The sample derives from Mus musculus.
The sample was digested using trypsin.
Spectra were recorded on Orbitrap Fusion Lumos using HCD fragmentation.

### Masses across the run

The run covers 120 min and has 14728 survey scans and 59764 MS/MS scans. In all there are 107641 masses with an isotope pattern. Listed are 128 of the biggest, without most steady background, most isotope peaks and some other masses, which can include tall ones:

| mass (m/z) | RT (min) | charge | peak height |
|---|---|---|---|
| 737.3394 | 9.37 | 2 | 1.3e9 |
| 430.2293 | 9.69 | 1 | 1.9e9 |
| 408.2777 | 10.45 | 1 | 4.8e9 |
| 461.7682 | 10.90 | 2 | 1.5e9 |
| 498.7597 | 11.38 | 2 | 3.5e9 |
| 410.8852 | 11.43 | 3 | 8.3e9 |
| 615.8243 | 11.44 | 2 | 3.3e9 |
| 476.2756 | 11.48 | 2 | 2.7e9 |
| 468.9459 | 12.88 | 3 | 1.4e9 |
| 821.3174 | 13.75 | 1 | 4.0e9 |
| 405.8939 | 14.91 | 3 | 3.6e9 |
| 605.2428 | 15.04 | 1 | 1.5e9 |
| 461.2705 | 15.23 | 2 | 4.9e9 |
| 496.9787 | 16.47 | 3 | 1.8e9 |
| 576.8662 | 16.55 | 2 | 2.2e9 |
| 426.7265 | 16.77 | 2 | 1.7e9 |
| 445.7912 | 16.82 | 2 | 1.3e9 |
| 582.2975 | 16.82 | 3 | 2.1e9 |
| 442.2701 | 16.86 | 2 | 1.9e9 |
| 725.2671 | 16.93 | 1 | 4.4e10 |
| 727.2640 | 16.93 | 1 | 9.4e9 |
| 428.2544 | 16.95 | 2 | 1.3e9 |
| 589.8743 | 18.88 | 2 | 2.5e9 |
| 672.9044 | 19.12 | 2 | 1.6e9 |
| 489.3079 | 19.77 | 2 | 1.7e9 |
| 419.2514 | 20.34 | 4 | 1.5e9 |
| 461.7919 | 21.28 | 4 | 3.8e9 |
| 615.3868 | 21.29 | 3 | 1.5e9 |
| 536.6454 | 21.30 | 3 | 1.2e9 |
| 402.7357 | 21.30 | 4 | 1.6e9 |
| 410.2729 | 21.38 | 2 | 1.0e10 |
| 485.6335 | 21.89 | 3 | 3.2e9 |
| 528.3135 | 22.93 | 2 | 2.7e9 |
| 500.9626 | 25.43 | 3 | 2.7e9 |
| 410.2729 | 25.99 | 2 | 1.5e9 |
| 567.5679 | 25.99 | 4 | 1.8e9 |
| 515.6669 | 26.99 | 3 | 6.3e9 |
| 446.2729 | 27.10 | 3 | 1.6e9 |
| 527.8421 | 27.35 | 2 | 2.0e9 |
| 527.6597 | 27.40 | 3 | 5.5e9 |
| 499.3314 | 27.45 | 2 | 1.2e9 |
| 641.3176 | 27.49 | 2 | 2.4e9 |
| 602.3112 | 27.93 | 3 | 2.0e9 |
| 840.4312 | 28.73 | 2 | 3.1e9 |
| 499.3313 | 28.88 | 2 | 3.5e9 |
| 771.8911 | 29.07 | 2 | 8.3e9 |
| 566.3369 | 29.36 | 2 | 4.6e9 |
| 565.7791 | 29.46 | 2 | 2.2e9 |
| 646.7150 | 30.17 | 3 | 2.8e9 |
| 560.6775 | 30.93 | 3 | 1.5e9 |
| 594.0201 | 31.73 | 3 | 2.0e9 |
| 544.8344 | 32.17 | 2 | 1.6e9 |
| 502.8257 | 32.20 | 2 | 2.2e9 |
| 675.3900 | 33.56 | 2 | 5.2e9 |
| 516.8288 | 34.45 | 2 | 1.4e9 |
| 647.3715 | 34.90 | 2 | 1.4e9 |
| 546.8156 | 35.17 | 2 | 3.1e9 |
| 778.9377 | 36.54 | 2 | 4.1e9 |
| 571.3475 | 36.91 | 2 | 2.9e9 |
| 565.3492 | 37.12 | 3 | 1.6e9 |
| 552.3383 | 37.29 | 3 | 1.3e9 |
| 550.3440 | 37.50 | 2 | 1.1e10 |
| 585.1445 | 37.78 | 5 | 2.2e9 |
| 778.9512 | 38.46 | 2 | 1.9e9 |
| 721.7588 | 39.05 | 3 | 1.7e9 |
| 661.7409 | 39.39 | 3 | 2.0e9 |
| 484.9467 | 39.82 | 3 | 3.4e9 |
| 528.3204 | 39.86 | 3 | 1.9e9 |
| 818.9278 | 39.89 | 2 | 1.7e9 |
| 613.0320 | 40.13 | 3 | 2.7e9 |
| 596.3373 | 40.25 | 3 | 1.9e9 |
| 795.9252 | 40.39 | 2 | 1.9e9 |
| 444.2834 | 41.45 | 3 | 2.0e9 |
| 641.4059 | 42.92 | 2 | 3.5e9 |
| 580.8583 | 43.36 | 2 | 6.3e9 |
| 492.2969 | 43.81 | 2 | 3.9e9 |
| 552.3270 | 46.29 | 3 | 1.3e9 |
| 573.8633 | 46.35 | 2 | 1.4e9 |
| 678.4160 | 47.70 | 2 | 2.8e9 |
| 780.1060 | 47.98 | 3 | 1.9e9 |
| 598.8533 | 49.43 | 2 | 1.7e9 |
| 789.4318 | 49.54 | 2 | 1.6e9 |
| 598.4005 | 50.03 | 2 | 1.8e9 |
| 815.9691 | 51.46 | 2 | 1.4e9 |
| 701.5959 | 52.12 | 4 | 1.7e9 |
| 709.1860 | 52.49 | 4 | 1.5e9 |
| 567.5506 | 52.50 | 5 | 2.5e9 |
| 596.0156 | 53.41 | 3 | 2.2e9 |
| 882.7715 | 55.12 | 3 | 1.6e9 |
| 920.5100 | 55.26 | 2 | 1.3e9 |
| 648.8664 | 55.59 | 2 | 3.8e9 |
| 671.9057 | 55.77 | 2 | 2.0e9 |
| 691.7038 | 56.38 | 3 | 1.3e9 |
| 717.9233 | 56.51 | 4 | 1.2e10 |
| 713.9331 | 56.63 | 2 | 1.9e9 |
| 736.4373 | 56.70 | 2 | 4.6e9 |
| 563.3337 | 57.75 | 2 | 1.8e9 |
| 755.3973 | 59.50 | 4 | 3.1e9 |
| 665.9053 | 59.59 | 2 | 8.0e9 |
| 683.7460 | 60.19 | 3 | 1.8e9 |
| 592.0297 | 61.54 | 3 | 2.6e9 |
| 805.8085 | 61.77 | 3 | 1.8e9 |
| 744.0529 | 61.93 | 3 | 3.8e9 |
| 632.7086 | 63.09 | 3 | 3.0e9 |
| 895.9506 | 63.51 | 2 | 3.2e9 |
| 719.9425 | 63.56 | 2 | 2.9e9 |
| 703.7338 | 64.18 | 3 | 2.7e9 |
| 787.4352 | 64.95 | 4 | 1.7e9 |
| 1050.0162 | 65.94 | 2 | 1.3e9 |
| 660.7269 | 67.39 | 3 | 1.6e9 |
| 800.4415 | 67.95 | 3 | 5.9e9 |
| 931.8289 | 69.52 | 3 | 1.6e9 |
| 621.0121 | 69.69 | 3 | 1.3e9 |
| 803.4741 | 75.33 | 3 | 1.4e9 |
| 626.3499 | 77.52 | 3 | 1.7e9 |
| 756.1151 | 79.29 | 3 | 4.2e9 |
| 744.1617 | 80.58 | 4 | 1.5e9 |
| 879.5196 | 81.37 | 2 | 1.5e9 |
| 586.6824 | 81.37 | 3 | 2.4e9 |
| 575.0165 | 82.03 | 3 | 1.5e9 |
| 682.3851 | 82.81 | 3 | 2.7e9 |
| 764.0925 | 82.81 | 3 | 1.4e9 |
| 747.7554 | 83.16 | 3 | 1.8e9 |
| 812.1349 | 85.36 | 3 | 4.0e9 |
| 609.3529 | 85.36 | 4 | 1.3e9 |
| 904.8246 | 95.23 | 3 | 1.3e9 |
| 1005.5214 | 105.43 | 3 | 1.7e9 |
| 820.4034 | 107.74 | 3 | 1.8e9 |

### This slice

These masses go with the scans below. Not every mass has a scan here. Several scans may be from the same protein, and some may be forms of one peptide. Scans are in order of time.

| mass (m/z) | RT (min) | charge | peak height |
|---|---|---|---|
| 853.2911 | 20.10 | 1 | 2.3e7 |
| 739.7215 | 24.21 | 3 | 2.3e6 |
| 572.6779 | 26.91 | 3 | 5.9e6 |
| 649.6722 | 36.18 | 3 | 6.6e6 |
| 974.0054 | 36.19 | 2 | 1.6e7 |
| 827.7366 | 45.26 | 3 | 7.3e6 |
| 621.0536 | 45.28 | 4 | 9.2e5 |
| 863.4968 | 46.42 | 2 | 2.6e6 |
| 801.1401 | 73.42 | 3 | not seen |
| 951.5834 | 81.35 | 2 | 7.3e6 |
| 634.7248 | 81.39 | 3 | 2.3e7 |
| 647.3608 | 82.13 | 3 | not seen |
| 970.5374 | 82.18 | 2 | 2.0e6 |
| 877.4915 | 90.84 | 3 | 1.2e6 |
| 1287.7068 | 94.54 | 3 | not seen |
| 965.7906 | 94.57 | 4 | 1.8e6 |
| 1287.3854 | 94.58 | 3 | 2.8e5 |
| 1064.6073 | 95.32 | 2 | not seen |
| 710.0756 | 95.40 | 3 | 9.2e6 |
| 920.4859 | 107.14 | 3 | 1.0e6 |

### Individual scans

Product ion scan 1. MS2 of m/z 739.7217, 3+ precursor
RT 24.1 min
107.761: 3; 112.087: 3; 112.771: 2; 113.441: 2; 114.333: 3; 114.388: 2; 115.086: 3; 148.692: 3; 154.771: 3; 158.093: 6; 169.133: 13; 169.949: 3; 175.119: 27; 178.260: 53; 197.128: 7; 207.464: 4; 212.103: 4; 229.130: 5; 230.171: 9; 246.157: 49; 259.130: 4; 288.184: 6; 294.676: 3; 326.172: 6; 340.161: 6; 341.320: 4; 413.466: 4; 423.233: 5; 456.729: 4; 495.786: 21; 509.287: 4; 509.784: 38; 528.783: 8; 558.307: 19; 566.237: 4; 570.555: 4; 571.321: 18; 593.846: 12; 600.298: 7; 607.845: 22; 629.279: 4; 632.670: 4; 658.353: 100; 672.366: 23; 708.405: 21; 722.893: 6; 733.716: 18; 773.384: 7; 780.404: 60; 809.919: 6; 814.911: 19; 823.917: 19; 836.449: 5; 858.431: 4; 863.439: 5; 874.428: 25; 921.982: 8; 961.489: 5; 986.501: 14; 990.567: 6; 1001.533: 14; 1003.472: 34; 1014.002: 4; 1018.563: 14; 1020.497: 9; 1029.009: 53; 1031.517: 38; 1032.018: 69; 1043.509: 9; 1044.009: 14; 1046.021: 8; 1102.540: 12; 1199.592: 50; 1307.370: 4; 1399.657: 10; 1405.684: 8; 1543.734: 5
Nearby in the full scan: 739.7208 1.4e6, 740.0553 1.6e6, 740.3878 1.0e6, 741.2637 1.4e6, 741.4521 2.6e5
Candidate peptides:
1) [TMTpro]-NRVGTGEPVETDSPVEAR (prob. 0.99)
Marked peaks: y1 175.119, y2 246.157, y5 571.321, y6 658.353, y7 773.384, y8 874.428, y9 1003.472, y10 1102.540, y11 1199.592, y11 2+ 600.298, y15 1543.734, b2 2+ 288.184, b7 1018.563, b7 2+ 509.784, b8 2+ 558.307, b9 2+ 607.845, b10 2+ 672.366, b11 2+ 722.893, b12 2+ 780.404, b13 2+ 823.917, b15 2+ 921.982, b16 2+ 986.501, y1-NH3 158.093, y2-NH3 229.130, b7-NH3 1001.533, b13-H2O 2+ 814.911, b14-H2O 2+ 863.439, a7 990.567, precursor-H2O 3+ 733.716, internal PV-CO 169.133, internal PV 197.128, internal EPV 326.172, internal PVETDS 629.279, Imm-R-NH3 112.087

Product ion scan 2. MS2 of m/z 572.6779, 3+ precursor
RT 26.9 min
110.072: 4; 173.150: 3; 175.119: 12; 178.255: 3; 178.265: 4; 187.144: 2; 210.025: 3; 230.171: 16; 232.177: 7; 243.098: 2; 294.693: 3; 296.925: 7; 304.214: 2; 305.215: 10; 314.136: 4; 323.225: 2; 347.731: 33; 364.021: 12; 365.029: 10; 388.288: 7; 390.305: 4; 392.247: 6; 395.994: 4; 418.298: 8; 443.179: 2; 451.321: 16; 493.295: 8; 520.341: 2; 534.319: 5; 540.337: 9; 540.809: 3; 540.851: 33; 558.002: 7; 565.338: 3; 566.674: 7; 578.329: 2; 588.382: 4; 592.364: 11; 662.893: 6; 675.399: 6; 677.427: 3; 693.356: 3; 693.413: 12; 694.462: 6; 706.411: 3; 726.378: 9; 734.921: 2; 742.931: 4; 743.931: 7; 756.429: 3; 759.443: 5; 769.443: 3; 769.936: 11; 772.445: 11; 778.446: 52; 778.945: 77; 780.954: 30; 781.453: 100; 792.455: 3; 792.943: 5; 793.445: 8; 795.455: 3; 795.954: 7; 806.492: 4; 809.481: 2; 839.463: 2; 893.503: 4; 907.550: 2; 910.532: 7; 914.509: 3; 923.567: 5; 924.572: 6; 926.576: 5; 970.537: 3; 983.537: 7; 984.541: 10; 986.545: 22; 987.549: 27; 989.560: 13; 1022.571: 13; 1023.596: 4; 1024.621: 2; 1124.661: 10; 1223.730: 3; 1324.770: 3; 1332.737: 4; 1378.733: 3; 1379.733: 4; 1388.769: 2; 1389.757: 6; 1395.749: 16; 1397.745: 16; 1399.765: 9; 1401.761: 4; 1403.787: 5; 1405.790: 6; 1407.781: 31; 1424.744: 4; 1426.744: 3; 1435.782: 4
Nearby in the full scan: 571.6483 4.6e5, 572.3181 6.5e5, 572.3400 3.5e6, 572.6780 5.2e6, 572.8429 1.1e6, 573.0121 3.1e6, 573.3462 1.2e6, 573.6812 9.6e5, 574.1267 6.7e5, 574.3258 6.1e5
Candidate peptides:
1) [TMTpro]-STVTITDSK[TMTpro]R (prob. 0.99)
Marked peaks: y1 175.119, y2 2+ 304.214, y3 2+ 347.731, y4 809.481, y5 910.532, y7 1124.661, y8 1223.730, y9 1324.770, y9 2+ 662.893, b1 392.247, b2 493.295, b3 592.364, b4 693.413, b5 806.492, b6 907.550, b7 1022.571, y3-NH3 677.427, y4-NH3 792.455, y5-NH3 893.503, b4-H2O 675.399, precursor-H2O 3+ 566.674, tag ion 305.215

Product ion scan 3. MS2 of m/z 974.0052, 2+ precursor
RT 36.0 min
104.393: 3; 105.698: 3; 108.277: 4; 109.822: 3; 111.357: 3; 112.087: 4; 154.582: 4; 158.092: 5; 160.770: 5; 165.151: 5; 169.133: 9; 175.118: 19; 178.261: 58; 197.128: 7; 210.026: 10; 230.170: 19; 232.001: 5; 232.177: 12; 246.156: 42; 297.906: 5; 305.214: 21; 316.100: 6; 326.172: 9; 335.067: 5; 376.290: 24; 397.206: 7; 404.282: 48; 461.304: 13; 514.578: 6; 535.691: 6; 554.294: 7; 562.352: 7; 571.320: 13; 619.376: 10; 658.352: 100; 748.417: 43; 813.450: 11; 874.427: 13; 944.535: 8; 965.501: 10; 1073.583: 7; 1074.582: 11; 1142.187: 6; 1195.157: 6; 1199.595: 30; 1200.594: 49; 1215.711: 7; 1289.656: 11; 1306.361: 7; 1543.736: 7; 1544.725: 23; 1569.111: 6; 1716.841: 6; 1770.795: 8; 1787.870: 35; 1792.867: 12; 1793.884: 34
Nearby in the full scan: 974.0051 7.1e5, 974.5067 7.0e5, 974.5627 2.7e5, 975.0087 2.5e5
Compared with scan 1, the neutral mass is about 270.15 Da lighter. Shared peaks include scan 1's y1, y2, y5, y6, y8, y11 and y15. Shifted by that mass: scan 1's b7 to 748.417 (b5 here).
Candidate peptides:
1) [TMTpro]-VGTGEPVETDSPVEAR (prob. 0.99)
Marked peaks: y1 175.118, y2 246.156, y5 571.320, y6 658.352, y8 874.427, y11 1199.595, y15 1543.736, b1 404.282, b2 461.304, b3 562.352, b4 619.376, b5 748.417, b7 944.535, b8 1073.583, b10 1289.656, y1-NH3 158.092, y5-NH3 554.294, a1 376.290, internal PV-CO 169.133, internal PV 197.128, internal EPV 326.172, internal PVEA 397.206, Imm-R-NH3 112.087, tag ion 305.214

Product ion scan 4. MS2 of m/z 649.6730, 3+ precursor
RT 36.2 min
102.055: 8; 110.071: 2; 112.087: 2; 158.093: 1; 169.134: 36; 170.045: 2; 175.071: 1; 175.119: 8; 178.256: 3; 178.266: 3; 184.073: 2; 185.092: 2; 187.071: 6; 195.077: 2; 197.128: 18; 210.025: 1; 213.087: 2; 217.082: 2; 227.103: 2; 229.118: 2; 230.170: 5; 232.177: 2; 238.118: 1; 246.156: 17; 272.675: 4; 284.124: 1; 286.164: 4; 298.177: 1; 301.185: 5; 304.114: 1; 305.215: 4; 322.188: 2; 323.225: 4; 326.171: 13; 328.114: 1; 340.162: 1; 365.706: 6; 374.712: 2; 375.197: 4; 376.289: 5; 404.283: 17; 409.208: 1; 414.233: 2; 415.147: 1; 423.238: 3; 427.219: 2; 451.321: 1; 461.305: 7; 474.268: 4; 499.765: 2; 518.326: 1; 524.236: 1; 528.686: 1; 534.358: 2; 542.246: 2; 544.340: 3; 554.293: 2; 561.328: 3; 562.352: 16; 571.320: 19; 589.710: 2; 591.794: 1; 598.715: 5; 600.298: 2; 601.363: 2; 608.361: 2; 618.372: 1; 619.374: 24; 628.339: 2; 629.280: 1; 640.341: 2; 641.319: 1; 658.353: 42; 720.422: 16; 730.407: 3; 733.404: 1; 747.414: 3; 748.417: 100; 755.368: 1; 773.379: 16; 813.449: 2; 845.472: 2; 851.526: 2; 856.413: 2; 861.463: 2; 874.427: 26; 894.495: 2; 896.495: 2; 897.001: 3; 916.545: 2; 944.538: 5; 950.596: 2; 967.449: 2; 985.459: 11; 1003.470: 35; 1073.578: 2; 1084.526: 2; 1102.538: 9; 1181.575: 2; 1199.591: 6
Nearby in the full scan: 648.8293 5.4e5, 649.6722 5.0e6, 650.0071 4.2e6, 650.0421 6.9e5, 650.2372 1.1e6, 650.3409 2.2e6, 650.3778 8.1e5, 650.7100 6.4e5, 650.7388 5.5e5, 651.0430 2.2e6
Same neutral mass as scan 3, at another charge and at about the same time. Shared peaks include that scan's b7, b8, y1, y2, y5, y6, y8 and y11.
Candidate peptides:
1) [TMTpro]-VGTGEPVETDSPVEAR (prob. 0.99)
Marked peaks: y1 175.119, y2 246.156, y3 375.197, y4 474.268, y5 571.320, y5 2+ 286.164, y6 658.353, y7 773.379, y8 874.427, y9 1003.470, y10 1102.538, y11 1199.591, y11 2+ 600.298, b1 404.283, b2 461.305, b3 562.352, b4 619.374, b5 748.417, b6 845.472, b7 944.538, b8 1073.578, y1-NH3 158.093, y5-NH3 554.293, y6-H2O 640.341, y6-NH3 641.319, y7-H2O 755.368, y8-H2O 856.413, y9-H2O 985.459, y10-H2O 1084.526, y11-H2O 1181.575, b3-H2O 544.340, b4-H2O 601.363, b5-H2O 730.407, a1 376.289, a3 534.358, a5 720.422, a7 916.545, internal PV-CO 169.134, internal SP 185.092, internal GE 187.071, internal PV 197.128, internal TD 217.082, internal EP 227.103, internal VE 229.118, internal GEP 284.124, internal TDS 304.114, internal EPV 326.171, internal PVET 427.219, internal PVETD 542.246, internal PVETDS 629.280, Imm-E 102.055, Imm-R-NH3 112.087, tag ion 305.215

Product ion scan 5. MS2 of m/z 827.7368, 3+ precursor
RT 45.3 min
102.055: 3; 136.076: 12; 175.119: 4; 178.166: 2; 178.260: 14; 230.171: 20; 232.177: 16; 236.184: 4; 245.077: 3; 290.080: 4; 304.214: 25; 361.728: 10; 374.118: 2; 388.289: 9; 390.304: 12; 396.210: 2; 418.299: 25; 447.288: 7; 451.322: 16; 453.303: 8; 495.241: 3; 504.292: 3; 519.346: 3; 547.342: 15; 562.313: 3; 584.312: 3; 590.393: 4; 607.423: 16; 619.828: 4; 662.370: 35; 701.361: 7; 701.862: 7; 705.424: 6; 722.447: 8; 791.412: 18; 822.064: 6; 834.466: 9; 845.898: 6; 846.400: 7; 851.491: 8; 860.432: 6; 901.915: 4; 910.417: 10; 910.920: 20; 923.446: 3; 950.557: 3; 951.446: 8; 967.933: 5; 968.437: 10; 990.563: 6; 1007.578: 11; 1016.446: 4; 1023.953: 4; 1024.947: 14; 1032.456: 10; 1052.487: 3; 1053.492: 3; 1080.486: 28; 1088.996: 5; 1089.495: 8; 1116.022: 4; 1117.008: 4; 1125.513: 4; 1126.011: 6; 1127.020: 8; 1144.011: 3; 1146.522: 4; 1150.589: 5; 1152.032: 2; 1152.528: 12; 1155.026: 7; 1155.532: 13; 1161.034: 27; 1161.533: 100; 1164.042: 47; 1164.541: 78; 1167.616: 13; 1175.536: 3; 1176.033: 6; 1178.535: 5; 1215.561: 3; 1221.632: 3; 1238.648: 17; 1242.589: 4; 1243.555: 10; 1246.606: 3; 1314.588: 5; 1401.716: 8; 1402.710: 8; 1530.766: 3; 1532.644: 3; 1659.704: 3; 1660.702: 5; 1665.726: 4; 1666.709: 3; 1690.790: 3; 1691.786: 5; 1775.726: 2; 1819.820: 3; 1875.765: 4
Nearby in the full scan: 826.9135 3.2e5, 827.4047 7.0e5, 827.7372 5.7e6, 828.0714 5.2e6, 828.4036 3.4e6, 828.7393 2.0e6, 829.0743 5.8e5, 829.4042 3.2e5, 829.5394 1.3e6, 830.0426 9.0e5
Candidate peptides:
1) [TMTpro]-LEDEC[Carbamidomethyl]EYAC[Carbamidomethyl]GVEDRK[TMTpro] (prob. 0.99)
Marked peaks: y1 451.322, y2 607.423, y2 2+ 304.214, y3 722.447, y3 2+ 361.728, y4 851.491, y5 950.557, y6 1007.578, y6 2+ 504.292, y7 1167.616, y7 2+ 584.312, y8 1238.648, y8 2+ 619.828, y9 1401.716, y9 2+ 701.361, y10 1530.766, y11 1690.790, y11 2+ 845.898, y12 1819.820, y12 2+ 910.417, y13 2+ 967.933, y14 2+ 1032.456, b1 418.299, b2 547.342, b3 662.370, b4 791.412, b5 951.446, b6 1080.486, b7 1243.555, b8 1314.588, y2-NH3 590.393, y3-NH3 705.424, y4-NH3 834.466, y6-NH3 990.563, y7-NH3 1150.589, y8-NH3 1221.632, y12-NH3 2+ 901.915, a1 390.304, a2 519.346, a5 923.446, a6 1052.487, a7 1215.561, precursor-NH3 3+ 822.064, internal ED 245.077, internal EC[Carbamidomethyl] 290.080, internal EDE 374.118, Imm-E 102.055, Imm-Y 136.076, y9 2+ M+1 701.862, y11 2+ M+1 846.400, y12 2+ M+1 910.920, y13 2+ M+1 968.437, a6 M+1 1053.492, y9 M+1 1402.710, y11 M+1 1691.786

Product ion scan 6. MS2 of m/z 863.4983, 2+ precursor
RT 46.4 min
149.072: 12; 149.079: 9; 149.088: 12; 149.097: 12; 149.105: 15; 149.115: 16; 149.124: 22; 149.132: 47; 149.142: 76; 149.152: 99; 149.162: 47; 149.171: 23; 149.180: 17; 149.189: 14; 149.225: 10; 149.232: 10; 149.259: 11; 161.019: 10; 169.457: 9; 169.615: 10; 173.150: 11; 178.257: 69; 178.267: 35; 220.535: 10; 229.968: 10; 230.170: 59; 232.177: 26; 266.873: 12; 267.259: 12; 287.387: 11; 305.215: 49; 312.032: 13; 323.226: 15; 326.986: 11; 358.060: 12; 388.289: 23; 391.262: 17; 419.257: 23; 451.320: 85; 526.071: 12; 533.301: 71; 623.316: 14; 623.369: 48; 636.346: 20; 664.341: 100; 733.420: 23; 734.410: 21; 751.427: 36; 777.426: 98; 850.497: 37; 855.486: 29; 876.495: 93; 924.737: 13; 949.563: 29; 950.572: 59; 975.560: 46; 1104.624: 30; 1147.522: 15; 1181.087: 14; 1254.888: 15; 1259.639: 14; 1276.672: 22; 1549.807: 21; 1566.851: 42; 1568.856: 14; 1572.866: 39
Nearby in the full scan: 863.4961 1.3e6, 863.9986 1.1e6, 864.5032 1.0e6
Candidate peptides:
1) [TMTpro]-NNMIVVQGDK[TMTpro] (prob. 0.99)
Marked peaks: y1 451.320, y3 623.369, y4 751.427, y5 850.497, y6 949.563, b1 419.257, b2 533.301, b3 664.341, b4 777.426, b5 876.495, b6 975.560, y4-H2O 733.420, a1 391.262, a3 636.346, tag ion 305.215

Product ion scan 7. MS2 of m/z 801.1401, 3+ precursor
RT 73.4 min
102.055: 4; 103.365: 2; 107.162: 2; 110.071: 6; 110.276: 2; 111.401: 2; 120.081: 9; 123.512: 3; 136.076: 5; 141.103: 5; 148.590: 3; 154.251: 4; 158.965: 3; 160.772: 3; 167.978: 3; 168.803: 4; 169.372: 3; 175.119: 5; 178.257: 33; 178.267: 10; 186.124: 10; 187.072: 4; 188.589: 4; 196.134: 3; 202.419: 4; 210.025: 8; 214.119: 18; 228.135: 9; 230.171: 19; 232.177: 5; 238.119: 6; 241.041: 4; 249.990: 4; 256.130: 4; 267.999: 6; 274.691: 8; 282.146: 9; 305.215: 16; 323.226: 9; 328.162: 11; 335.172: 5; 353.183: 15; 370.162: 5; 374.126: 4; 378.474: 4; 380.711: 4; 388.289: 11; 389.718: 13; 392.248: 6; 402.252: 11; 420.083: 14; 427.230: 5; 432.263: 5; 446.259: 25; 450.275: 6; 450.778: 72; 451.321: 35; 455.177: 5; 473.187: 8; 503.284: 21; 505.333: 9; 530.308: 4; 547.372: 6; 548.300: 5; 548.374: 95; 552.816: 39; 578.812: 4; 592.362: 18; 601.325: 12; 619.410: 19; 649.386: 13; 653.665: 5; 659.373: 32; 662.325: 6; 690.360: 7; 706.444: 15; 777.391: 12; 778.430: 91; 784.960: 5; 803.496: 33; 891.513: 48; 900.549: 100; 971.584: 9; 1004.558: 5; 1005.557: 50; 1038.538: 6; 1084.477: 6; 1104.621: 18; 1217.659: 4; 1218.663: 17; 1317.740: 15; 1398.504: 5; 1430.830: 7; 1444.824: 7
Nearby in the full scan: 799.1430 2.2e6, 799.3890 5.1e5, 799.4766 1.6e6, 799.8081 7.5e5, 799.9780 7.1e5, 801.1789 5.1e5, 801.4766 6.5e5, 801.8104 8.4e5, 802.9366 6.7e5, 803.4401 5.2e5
Candidate peptides:
1) [TMTpro]-SISGEINVNVIAPPSAPK[TMTpro] (prob. 0.99)
Marked peaks: y1 451.321, y2 548.374, y2 2+ 274.691, y3 619.410, y4 706.444, y5 803.496, y5 2+ 402.252, y6 900.549, y6 2+ 450.778, y7 971.584, b1 392.248, b2 505.333, b3 592.362, b4 649.386, b5 778.430, b6 891.513, b7 1005.557, b8 1104.621, b9 1218.663, b10 1317.740, b11 1430.830, internal NV-CO 186.124, internal GE 187.072, internal NV 214.119, internal IN 228.135, internal PSA-H2O 238.119, internal PSA 256.130, internal PPS 282.146, internal NVN 328.162, internal APPS 353.183, internal NVNV 427.230, Imm-E 102.055, tag ion 305.215

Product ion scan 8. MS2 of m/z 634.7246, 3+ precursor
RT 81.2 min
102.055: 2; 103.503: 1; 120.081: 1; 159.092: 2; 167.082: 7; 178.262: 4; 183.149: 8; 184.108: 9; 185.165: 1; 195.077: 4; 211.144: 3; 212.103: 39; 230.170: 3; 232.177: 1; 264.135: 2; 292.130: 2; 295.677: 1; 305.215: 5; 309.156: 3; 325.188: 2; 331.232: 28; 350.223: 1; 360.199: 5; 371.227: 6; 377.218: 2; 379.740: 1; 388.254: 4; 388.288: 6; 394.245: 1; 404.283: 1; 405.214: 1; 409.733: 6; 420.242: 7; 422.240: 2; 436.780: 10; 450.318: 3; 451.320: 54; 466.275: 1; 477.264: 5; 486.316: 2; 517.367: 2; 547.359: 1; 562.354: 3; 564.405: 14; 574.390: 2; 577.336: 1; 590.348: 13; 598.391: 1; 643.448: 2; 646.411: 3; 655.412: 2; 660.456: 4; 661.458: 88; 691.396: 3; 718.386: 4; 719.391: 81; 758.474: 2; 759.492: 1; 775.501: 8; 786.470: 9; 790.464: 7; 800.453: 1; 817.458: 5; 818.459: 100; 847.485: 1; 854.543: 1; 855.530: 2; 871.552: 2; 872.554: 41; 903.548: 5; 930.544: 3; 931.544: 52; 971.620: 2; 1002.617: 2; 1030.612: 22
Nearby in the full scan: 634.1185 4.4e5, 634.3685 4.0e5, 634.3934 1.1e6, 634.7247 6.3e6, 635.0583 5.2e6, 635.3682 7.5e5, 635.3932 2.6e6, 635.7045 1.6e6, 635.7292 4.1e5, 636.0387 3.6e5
Candidate peptides:
1) [TMTpro]-DGLEVIVPNPIK[TMTpro] (prob. 0.99)
Marked peaks: y1 451.320, y2 564.405, y3 661.458, y3 2+ 331.232, y4 775.501, y4 2+ 388.254, y5 872.554, y5 2+ 436.780, y6 971.620, y6 2+ 486.316, b1 420.242, b2 477.264, b3 590.348, b4 719.391, b5 818.459, b6 931.544, b7 1030.612, y3-H2O 643.448, y4-NH3 758.474, y4-NH3 2+ 379.740, y5-NH3 855.530, b5-H2O 800.453, a3 562.354, a4 691.396, a5 790.464, a6 903.548, a7 1002.617, internal PI-CO 183.149, internal PN-CO 184.108, internal PI 211.144, internal PN 212.103, internal PNP 309.156, internal NPI 325.188, internal PNPI 422.240, Imm-E 102.055, tag ion 305.215

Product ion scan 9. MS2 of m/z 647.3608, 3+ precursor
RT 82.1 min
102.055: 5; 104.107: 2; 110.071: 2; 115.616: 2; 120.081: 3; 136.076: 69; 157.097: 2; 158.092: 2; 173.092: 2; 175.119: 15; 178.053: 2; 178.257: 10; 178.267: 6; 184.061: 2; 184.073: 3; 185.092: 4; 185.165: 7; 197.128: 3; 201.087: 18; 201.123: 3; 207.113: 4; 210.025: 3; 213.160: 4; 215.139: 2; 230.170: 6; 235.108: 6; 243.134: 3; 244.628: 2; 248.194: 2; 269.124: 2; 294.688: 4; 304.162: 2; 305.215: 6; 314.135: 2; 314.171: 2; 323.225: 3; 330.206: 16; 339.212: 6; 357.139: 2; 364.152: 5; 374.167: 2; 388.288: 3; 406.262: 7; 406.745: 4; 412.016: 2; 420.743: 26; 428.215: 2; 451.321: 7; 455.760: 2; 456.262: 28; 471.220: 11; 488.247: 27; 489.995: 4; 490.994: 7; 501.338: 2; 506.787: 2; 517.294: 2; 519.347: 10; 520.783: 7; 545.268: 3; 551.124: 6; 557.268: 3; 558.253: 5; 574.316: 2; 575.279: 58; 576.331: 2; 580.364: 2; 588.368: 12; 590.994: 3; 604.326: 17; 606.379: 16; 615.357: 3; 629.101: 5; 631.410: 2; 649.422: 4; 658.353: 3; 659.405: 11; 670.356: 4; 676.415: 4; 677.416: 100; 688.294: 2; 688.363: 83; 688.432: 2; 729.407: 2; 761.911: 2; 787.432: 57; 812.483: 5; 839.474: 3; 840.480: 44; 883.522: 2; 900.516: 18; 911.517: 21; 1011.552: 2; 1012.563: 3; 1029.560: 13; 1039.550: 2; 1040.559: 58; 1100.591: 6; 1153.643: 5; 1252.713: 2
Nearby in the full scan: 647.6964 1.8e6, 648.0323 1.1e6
Candidate peptides:
1) [TMTpro]-TISAYAELVISPSER (prob. 0.99)
Marked peaks: y1 175.119, y2 304.162, y4 488.247, y4 2+ 244.628, y5 575.279, y6 688.363, y7 787.432, y8 900.516, y9 1029.560, y10 1100.591, b1 406.262, b2 519.347, b3 606.379, b4 677.416, b5 840.480, b6 911.517, b7 1040.559, b8 1153.643, b9 1252.713, y1-NH3 158.092, y3-NH3 374.167, y4-NH3 471.220, y5-H2O 557.268, y5-NH3 558.253, y6-H2O 670.356, y9-H2O 1011.552, b2-H2O 501.338, b3-H2O 588.368, b4-H2O 659.405, a4 649.422, a5 812.483, a6 883.522, a7 1012.563, internal SP-CO 157.097, internal AE-CO 173.092, internal SP 185.092, internal LV-CO 185.165, internal AE 201.087, internal IS 201.123, internal AY-CO 207.113, internal LV 213.160, internal EL-CO 215.139, internal AY 235.108, internal EL 243.134, internal PSE 314.135, internal AEL 314.171, internal YAE 364.152, Imm-E 102.055, Imm-Y 136.076, tag ion 305.215

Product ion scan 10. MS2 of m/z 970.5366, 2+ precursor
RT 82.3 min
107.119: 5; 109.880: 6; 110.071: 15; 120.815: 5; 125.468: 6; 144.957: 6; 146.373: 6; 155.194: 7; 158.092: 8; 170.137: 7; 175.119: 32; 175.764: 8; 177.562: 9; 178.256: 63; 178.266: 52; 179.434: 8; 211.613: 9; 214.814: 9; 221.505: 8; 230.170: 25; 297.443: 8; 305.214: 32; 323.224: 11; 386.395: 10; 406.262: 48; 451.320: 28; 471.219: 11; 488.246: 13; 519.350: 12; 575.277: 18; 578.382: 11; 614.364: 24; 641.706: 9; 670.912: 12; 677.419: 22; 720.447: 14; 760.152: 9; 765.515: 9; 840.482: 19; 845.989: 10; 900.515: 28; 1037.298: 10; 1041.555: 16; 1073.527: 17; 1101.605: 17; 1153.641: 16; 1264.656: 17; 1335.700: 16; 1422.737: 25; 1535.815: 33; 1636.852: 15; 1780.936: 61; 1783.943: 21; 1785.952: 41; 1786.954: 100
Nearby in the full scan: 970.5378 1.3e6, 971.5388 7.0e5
The same neutral mass as scan 9, in a different charge state and at about the same time. Shared peaks include scan 9's b2, b4, b5, b8, y1, y4, y5 and y8.
Candidate peptides:
1) [TMTpro]-TISAYAELVISPSER (prob. 0.99)
Marked peaks: y1 175.119, y4 488.246, y5 575.277, y8 900.515, b1 406.262, b2 519.350, b4 677.419, b5 840.482, b8 1153.641, y1-NH3 158.092, y4-NH3 471.219, a3 578.382, tag ion 305.214

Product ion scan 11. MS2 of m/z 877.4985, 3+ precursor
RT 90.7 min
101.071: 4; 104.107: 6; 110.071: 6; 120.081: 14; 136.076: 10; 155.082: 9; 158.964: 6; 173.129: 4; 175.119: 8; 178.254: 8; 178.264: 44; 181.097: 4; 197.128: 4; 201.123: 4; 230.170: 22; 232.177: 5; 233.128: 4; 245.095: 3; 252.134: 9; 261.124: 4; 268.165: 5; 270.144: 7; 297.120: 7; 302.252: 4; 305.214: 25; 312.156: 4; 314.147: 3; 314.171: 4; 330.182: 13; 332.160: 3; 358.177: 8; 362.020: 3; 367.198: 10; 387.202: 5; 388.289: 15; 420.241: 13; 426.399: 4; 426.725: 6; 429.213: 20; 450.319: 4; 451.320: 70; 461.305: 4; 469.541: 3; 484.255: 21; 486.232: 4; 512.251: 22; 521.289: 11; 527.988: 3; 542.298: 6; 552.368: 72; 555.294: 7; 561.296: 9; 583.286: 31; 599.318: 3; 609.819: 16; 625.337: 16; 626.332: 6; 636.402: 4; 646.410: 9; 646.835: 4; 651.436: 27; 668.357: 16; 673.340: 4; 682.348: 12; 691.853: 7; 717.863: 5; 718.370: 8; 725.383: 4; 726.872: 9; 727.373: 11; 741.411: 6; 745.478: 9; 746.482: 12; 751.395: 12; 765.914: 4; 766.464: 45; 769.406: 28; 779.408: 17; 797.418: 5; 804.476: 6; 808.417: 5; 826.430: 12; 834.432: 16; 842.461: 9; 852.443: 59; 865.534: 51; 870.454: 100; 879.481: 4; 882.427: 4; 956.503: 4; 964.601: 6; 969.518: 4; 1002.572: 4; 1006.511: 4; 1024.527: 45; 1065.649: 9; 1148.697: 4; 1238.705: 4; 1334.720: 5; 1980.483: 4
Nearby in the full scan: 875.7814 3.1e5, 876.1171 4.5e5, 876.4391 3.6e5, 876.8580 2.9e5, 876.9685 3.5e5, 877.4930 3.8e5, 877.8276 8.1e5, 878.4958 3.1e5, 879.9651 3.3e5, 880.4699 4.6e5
Candidate peptides:
1) [TMTpro]-DTFTTPGPPYALTVVDVTK[TMTpro] (prob. 0.90)
Marked peaks: y1 451.320, y2 552.368, y3 651.436, y4 766.464, y5 865.534, y6 964.601, y7 1065.649, b1 420.241, b2 521.289, b3 668.357, b4 769.406, b5 870.454, b7 1024.527, b4-H2O 751.395, b5-H2O 852.443, b7-H2O 1006.511, a4 741.411, a5 842.461, internal PG 155.082, internal TV-CO 173.129, internal TV 201.123, internal PY-CO 233.128, internal PGP 252.134, internal PY 261.124, internal VVD 314.171, internal PYA 332.160, internal PPY 358.177, internal PPYA 429.213, internal PGPPY 512.251, internal PPYAL 542.298, internal PGPPYA 583.286, Imm-F 120.081, Imm-Y 136.076, tag ion 305.214

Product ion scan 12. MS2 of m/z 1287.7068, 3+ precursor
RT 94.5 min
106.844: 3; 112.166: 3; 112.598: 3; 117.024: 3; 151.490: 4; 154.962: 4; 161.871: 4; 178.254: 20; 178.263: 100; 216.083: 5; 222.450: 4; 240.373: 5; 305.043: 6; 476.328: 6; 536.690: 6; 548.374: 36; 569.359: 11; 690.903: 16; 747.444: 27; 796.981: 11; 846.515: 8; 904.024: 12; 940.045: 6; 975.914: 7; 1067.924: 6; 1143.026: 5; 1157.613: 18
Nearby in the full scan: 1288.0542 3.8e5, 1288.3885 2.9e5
Candidate peptides:
1) [TMTpro]-IK[TMTpro]TADQDLVVDAGQPLTMVVPYDAYPK[TMTpro] at M+1 (prob. 0.45)
2) [TMTpro]-IK[TMTpro]TADQDLVVDAGQ[Deamidated]PLTMVVPYDAYPK[TMTpro] (prob. 0.45)
Deamidation and a 13C precursor both add about 1 Da.
Marked peaks for the first candidate: y2 548.374, y7 1157.613, b3 2+ 476.328, b5 2+ 569.359, b7 2+ 690.903, b8 2+ 747.444, b9 2+ 796.981, b10 2+ 846.515, b11 2+ 904.024

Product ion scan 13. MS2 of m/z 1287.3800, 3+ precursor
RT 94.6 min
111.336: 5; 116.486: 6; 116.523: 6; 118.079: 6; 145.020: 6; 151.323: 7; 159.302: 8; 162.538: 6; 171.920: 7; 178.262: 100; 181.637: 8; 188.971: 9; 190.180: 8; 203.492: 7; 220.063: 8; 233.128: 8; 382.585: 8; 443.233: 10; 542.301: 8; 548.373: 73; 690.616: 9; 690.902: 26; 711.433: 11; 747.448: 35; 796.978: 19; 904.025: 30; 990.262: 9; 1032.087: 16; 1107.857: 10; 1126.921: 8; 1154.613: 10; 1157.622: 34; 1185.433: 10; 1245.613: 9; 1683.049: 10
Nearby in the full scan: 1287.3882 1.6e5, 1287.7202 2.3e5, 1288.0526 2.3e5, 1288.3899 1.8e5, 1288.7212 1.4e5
Candidate peptides:
1) [TMTpro]-IK[TMTpro]TADQDLVVDAGQPLTMVVPYDAYPK[TMTpro] (prob. 0.90)
Marked peaks: y2 548.373, y3 711.433, y7 1157.622, b7 2+ 690.902, b8 2+ 747.448, b9 2+ 796.978, b11 2+ 904.025, b14 2+ 1032.087, internal PLTM 443.233, internal PLTMV 542.301

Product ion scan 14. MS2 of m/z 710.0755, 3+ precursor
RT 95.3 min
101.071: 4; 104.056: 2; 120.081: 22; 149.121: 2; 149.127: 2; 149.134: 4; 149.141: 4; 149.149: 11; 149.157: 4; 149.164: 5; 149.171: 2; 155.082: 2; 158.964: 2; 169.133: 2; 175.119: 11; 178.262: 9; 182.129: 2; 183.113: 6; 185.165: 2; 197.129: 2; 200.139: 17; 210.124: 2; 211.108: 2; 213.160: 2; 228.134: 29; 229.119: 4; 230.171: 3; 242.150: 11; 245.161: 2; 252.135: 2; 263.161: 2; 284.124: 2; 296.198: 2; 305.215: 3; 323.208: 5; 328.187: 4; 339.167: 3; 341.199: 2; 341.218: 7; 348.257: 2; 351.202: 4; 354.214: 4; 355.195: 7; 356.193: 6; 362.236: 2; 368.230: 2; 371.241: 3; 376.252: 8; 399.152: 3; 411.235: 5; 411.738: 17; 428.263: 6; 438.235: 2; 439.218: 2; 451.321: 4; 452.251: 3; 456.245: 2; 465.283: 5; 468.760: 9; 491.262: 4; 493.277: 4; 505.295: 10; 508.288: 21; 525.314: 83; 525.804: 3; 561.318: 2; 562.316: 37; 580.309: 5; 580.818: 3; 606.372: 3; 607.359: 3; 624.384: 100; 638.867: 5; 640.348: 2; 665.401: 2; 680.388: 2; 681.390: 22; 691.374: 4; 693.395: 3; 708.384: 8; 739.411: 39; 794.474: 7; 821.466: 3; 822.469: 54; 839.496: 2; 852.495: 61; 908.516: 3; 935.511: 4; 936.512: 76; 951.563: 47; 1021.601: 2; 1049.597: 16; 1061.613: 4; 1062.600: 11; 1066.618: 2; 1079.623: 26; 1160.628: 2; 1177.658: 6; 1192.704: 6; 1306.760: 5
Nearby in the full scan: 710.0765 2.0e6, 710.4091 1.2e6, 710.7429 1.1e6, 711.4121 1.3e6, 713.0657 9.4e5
Candidate peptides:
1) [TMTpro]-AEGFINLQVIDVPGPVR (prob. 0.99)
Marked peaks: y1 175.119, y3 371.241, y4 428.263, y5 525.314, y5 2+ 263.161, y6 624.384, y7 739.411, y8 852.495, y9 951.563, y10 1079.623, y11 1192.704, y12 1306.760, b1 376.252, b2 505.295, b3 562.316, b5 822.469, b6 936.512, b7 1049.597, b8 1177.658, y3-NH3 354.214, y4-NH3 411.235, y5-NH3 508.288, y6-NH3 607.359, y10-H2O 1061.613, y10-NH3 1062.600, b4-H2O 691.374, b8-NH3 1160.628, a1 348.257, a5 794.474, a6 908.516, a7 1021.601, internal PG 155.082, internal VP-CO 169.133, internal VI-CO 185.165, internal VP 197.129, internal IN-CO 200.139, internal VI 213.160, internal IN 228.134, internal ID 229.119, internal LQ 242.150, internal PGP 252.135, internal VID 328.187, internal INL 341.218, internal VPGP 351.202, internal NLQ 356.193, internal QVID 456.245, Imm-Q 101.071, Imm-F 120.081, tag ion 305.215

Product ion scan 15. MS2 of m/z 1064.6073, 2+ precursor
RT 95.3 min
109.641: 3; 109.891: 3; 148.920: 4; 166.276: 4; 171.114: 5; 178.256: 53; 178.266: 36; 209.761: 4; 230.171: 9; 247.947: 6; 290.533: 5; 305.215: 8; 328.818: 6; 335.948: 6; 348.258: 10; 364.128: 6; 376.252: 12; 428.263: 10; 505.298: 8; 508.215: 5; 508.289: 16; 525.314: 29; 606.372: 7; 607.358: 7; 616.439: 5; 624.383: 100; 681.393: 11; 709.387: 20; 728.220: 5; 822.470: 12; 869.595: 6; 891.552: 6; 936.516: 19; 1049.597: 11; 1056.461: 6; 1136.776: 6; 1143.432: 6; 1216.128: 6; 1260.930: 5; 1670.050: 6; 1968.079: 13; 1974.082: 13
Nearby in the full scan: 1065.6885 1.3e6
The same neutral mass as scan 14, in a different charge state and at about the same time. The peaks in common include that scan's b1, b2, b5, b6, b7, y4, y5 and y6.
Candidate peptides:
1) [TMTpro]-AEGFINLQVIDVPGPVR (prob. 0.99)
Marked peaks: y4 428.263, y5 525.314, y6 624.383, b1 376.252, b2 505.298, b4 709.387, b5 822.470, b6 936.516, b7 1049.597, y5-NH3 508.289, y6-NH3 607.358, a1 348.258, a4 681.393, tag ion 305.215

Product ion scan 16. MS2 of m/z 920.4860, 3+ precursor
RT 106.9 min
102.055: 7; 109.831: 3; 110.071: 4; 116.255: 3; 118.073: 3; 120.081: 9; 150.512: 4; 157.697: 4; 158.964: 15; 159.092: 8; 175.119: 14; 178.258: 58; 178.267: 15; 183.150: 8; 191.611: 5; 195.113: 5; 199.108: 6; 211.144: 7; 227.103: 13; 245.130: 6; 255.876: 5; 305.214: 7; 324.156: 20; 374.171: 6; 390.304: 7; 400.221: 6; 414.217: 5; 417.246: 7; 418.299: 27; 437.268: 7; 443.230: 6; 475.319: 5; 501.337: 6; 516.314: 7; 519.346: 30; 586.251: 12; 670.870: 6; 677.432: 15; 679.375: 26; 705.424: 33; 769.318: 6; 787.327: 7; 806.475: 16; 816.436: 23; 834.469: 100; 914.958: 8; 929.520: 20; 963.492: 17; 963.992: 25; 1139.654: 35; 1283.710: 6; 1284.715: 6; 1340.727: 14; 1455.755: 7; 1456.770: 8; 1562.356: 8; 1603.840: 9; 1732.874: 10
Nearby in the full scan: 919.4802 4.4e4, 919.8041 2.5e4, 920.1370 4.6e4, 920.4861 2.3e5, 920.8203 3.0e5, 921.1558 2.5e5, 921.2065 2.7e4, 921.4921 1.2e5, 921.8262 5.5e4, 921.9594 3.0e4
Candidate peptides:
1) [TMTpro]-LTWEPPEFDGGSPILHYVLER (prob. 0.99)
Marked peaks: y1 175.119, y3 417.246, y4 516.314, y5 679.375, y6 816.436, y7 929.520, y9 1139.654, y11 1283.710, y12 1340.727, y12 2+ 670.870, y13 1455.755, y16 2+ 914.958, y17 2+ 963.492, b1 418.299, b2 519.346, b3 705.424, b4 834.469, y3-NH3 400.221, b2-H2O 501.337, a1 390.304, a3 677.432, a4 806.475, internal PI-CO 183.150, internal PP 195.113, internal EP-CO 199.108, internal PI 211.144, internal EP 227.103, internal EPP 324.156, internal PEF 374.171, internal LHY 414.217, internal PPEFD 586.251, Imm-E 102.055, Imm-H 110.071, Imm-F 120.081, Imm-W 159.092, tag ion 305.214, y17 2+ M+1 963.992, y11 M+1 1284.715, y13 M+1 1456.770

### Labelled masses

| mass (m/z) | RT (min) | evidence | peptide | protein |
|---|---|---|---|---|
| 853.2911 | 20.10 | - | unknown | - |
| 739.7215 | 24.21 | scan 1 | [TMTpro]-NRVGTGEPVETDSPVEAR | Ttn |
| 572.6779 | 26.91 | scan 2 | [TMTpro]-STVTITDSK[TMTpro]R | Ttn |
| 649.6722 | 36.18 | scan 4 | [TMTpro]-VGTGEPVETDSPVEAR | Ttn |
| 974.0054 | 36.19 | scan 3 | [TMTpro]-VGTGEPVETDSPVEAR | Ttn |
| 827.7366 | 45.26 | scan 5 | [TMTpro]-LEDEC[Carbamidomethyl]EYAC[Carbamidomethyl]GVEDRK[TMTpro] | Ttn |
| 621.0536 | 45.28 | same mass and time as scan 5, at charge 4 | [TMTpro]-LEDEC[Carbamidomethyl]EYAC[Carbamidomethyl]GVEDRK[TMTpro] | Ttn |
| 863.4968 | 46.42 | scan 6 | [TMTpro]-NNMIVVQGDK[TMTpro] | Ttn |
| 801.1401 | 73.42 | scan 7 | [TMTpro]-SISGEINVNVIAPPSAPK[TMTpro] | Ttn |
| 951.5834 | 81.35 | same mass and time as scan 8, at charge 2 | [TMTpro]-DGLEVIVPNPIK[TMTpro] | Ttn |
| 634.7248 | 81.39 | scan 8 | [TMTpro]-DGLEVIVPNPIK[TMTpro] | Ttn |
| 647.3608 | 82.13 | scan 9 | [TMTpro]-TISAYAELVISPSER | Ttn |
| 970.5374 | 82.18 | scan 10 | [TMTpro]-TISAYAELVISPSER | Ttn |
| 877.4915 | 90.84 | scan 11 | [TMTpro]-DTFTTPGPPYALTVVDVTK[TMTpro] | Ttn |
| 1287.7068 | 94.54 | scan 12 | [TMTpro]-IK[TMTpro]TADQDLVVDAGQPLTMVVPYDAYPK[TMTpro] at M+1 (uncertain) | Ttn |
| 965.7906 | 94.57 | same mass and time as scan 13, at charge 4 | [TMTpro]-IK[TMTpro]TADQDLVVDAGQPLTMVVPYDAYPK[TMTpro] | Ttn |
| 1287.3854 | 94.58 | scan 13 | [TMTpro]-IK[TMTpro]TADQDLVVDAGQPLTMVVPYDAYPK[TMTpro] | Ttn |
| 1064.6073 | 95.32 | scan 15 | [TMTpro]-AEGFINLQVIDVPGPVR | Ttn |
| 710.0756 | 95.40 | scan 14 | [TMTpro]-AEGFINLQVIDVPGPVR | Ttn |
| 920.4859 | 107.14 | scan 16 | [TMTpro]-LTWEPPEFDGGSPILHYVLER | Ttn |

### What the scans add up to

- Scans 1, 2, 3, 4, 5, 6, 7, 8, 9, 10, 11, 12, 13, 14, 15 and 16: 12 peptides of Titin (Ttn, A2ASS6). These scans cover residues 14675-14689, 14736-14745, 14791-14817, 14867-14883, 14957-14974, 15191-15202, 15234-15248, 15264-15281, 15535-15544, 15968-15986 and 16287-16307 of its 35213 residues.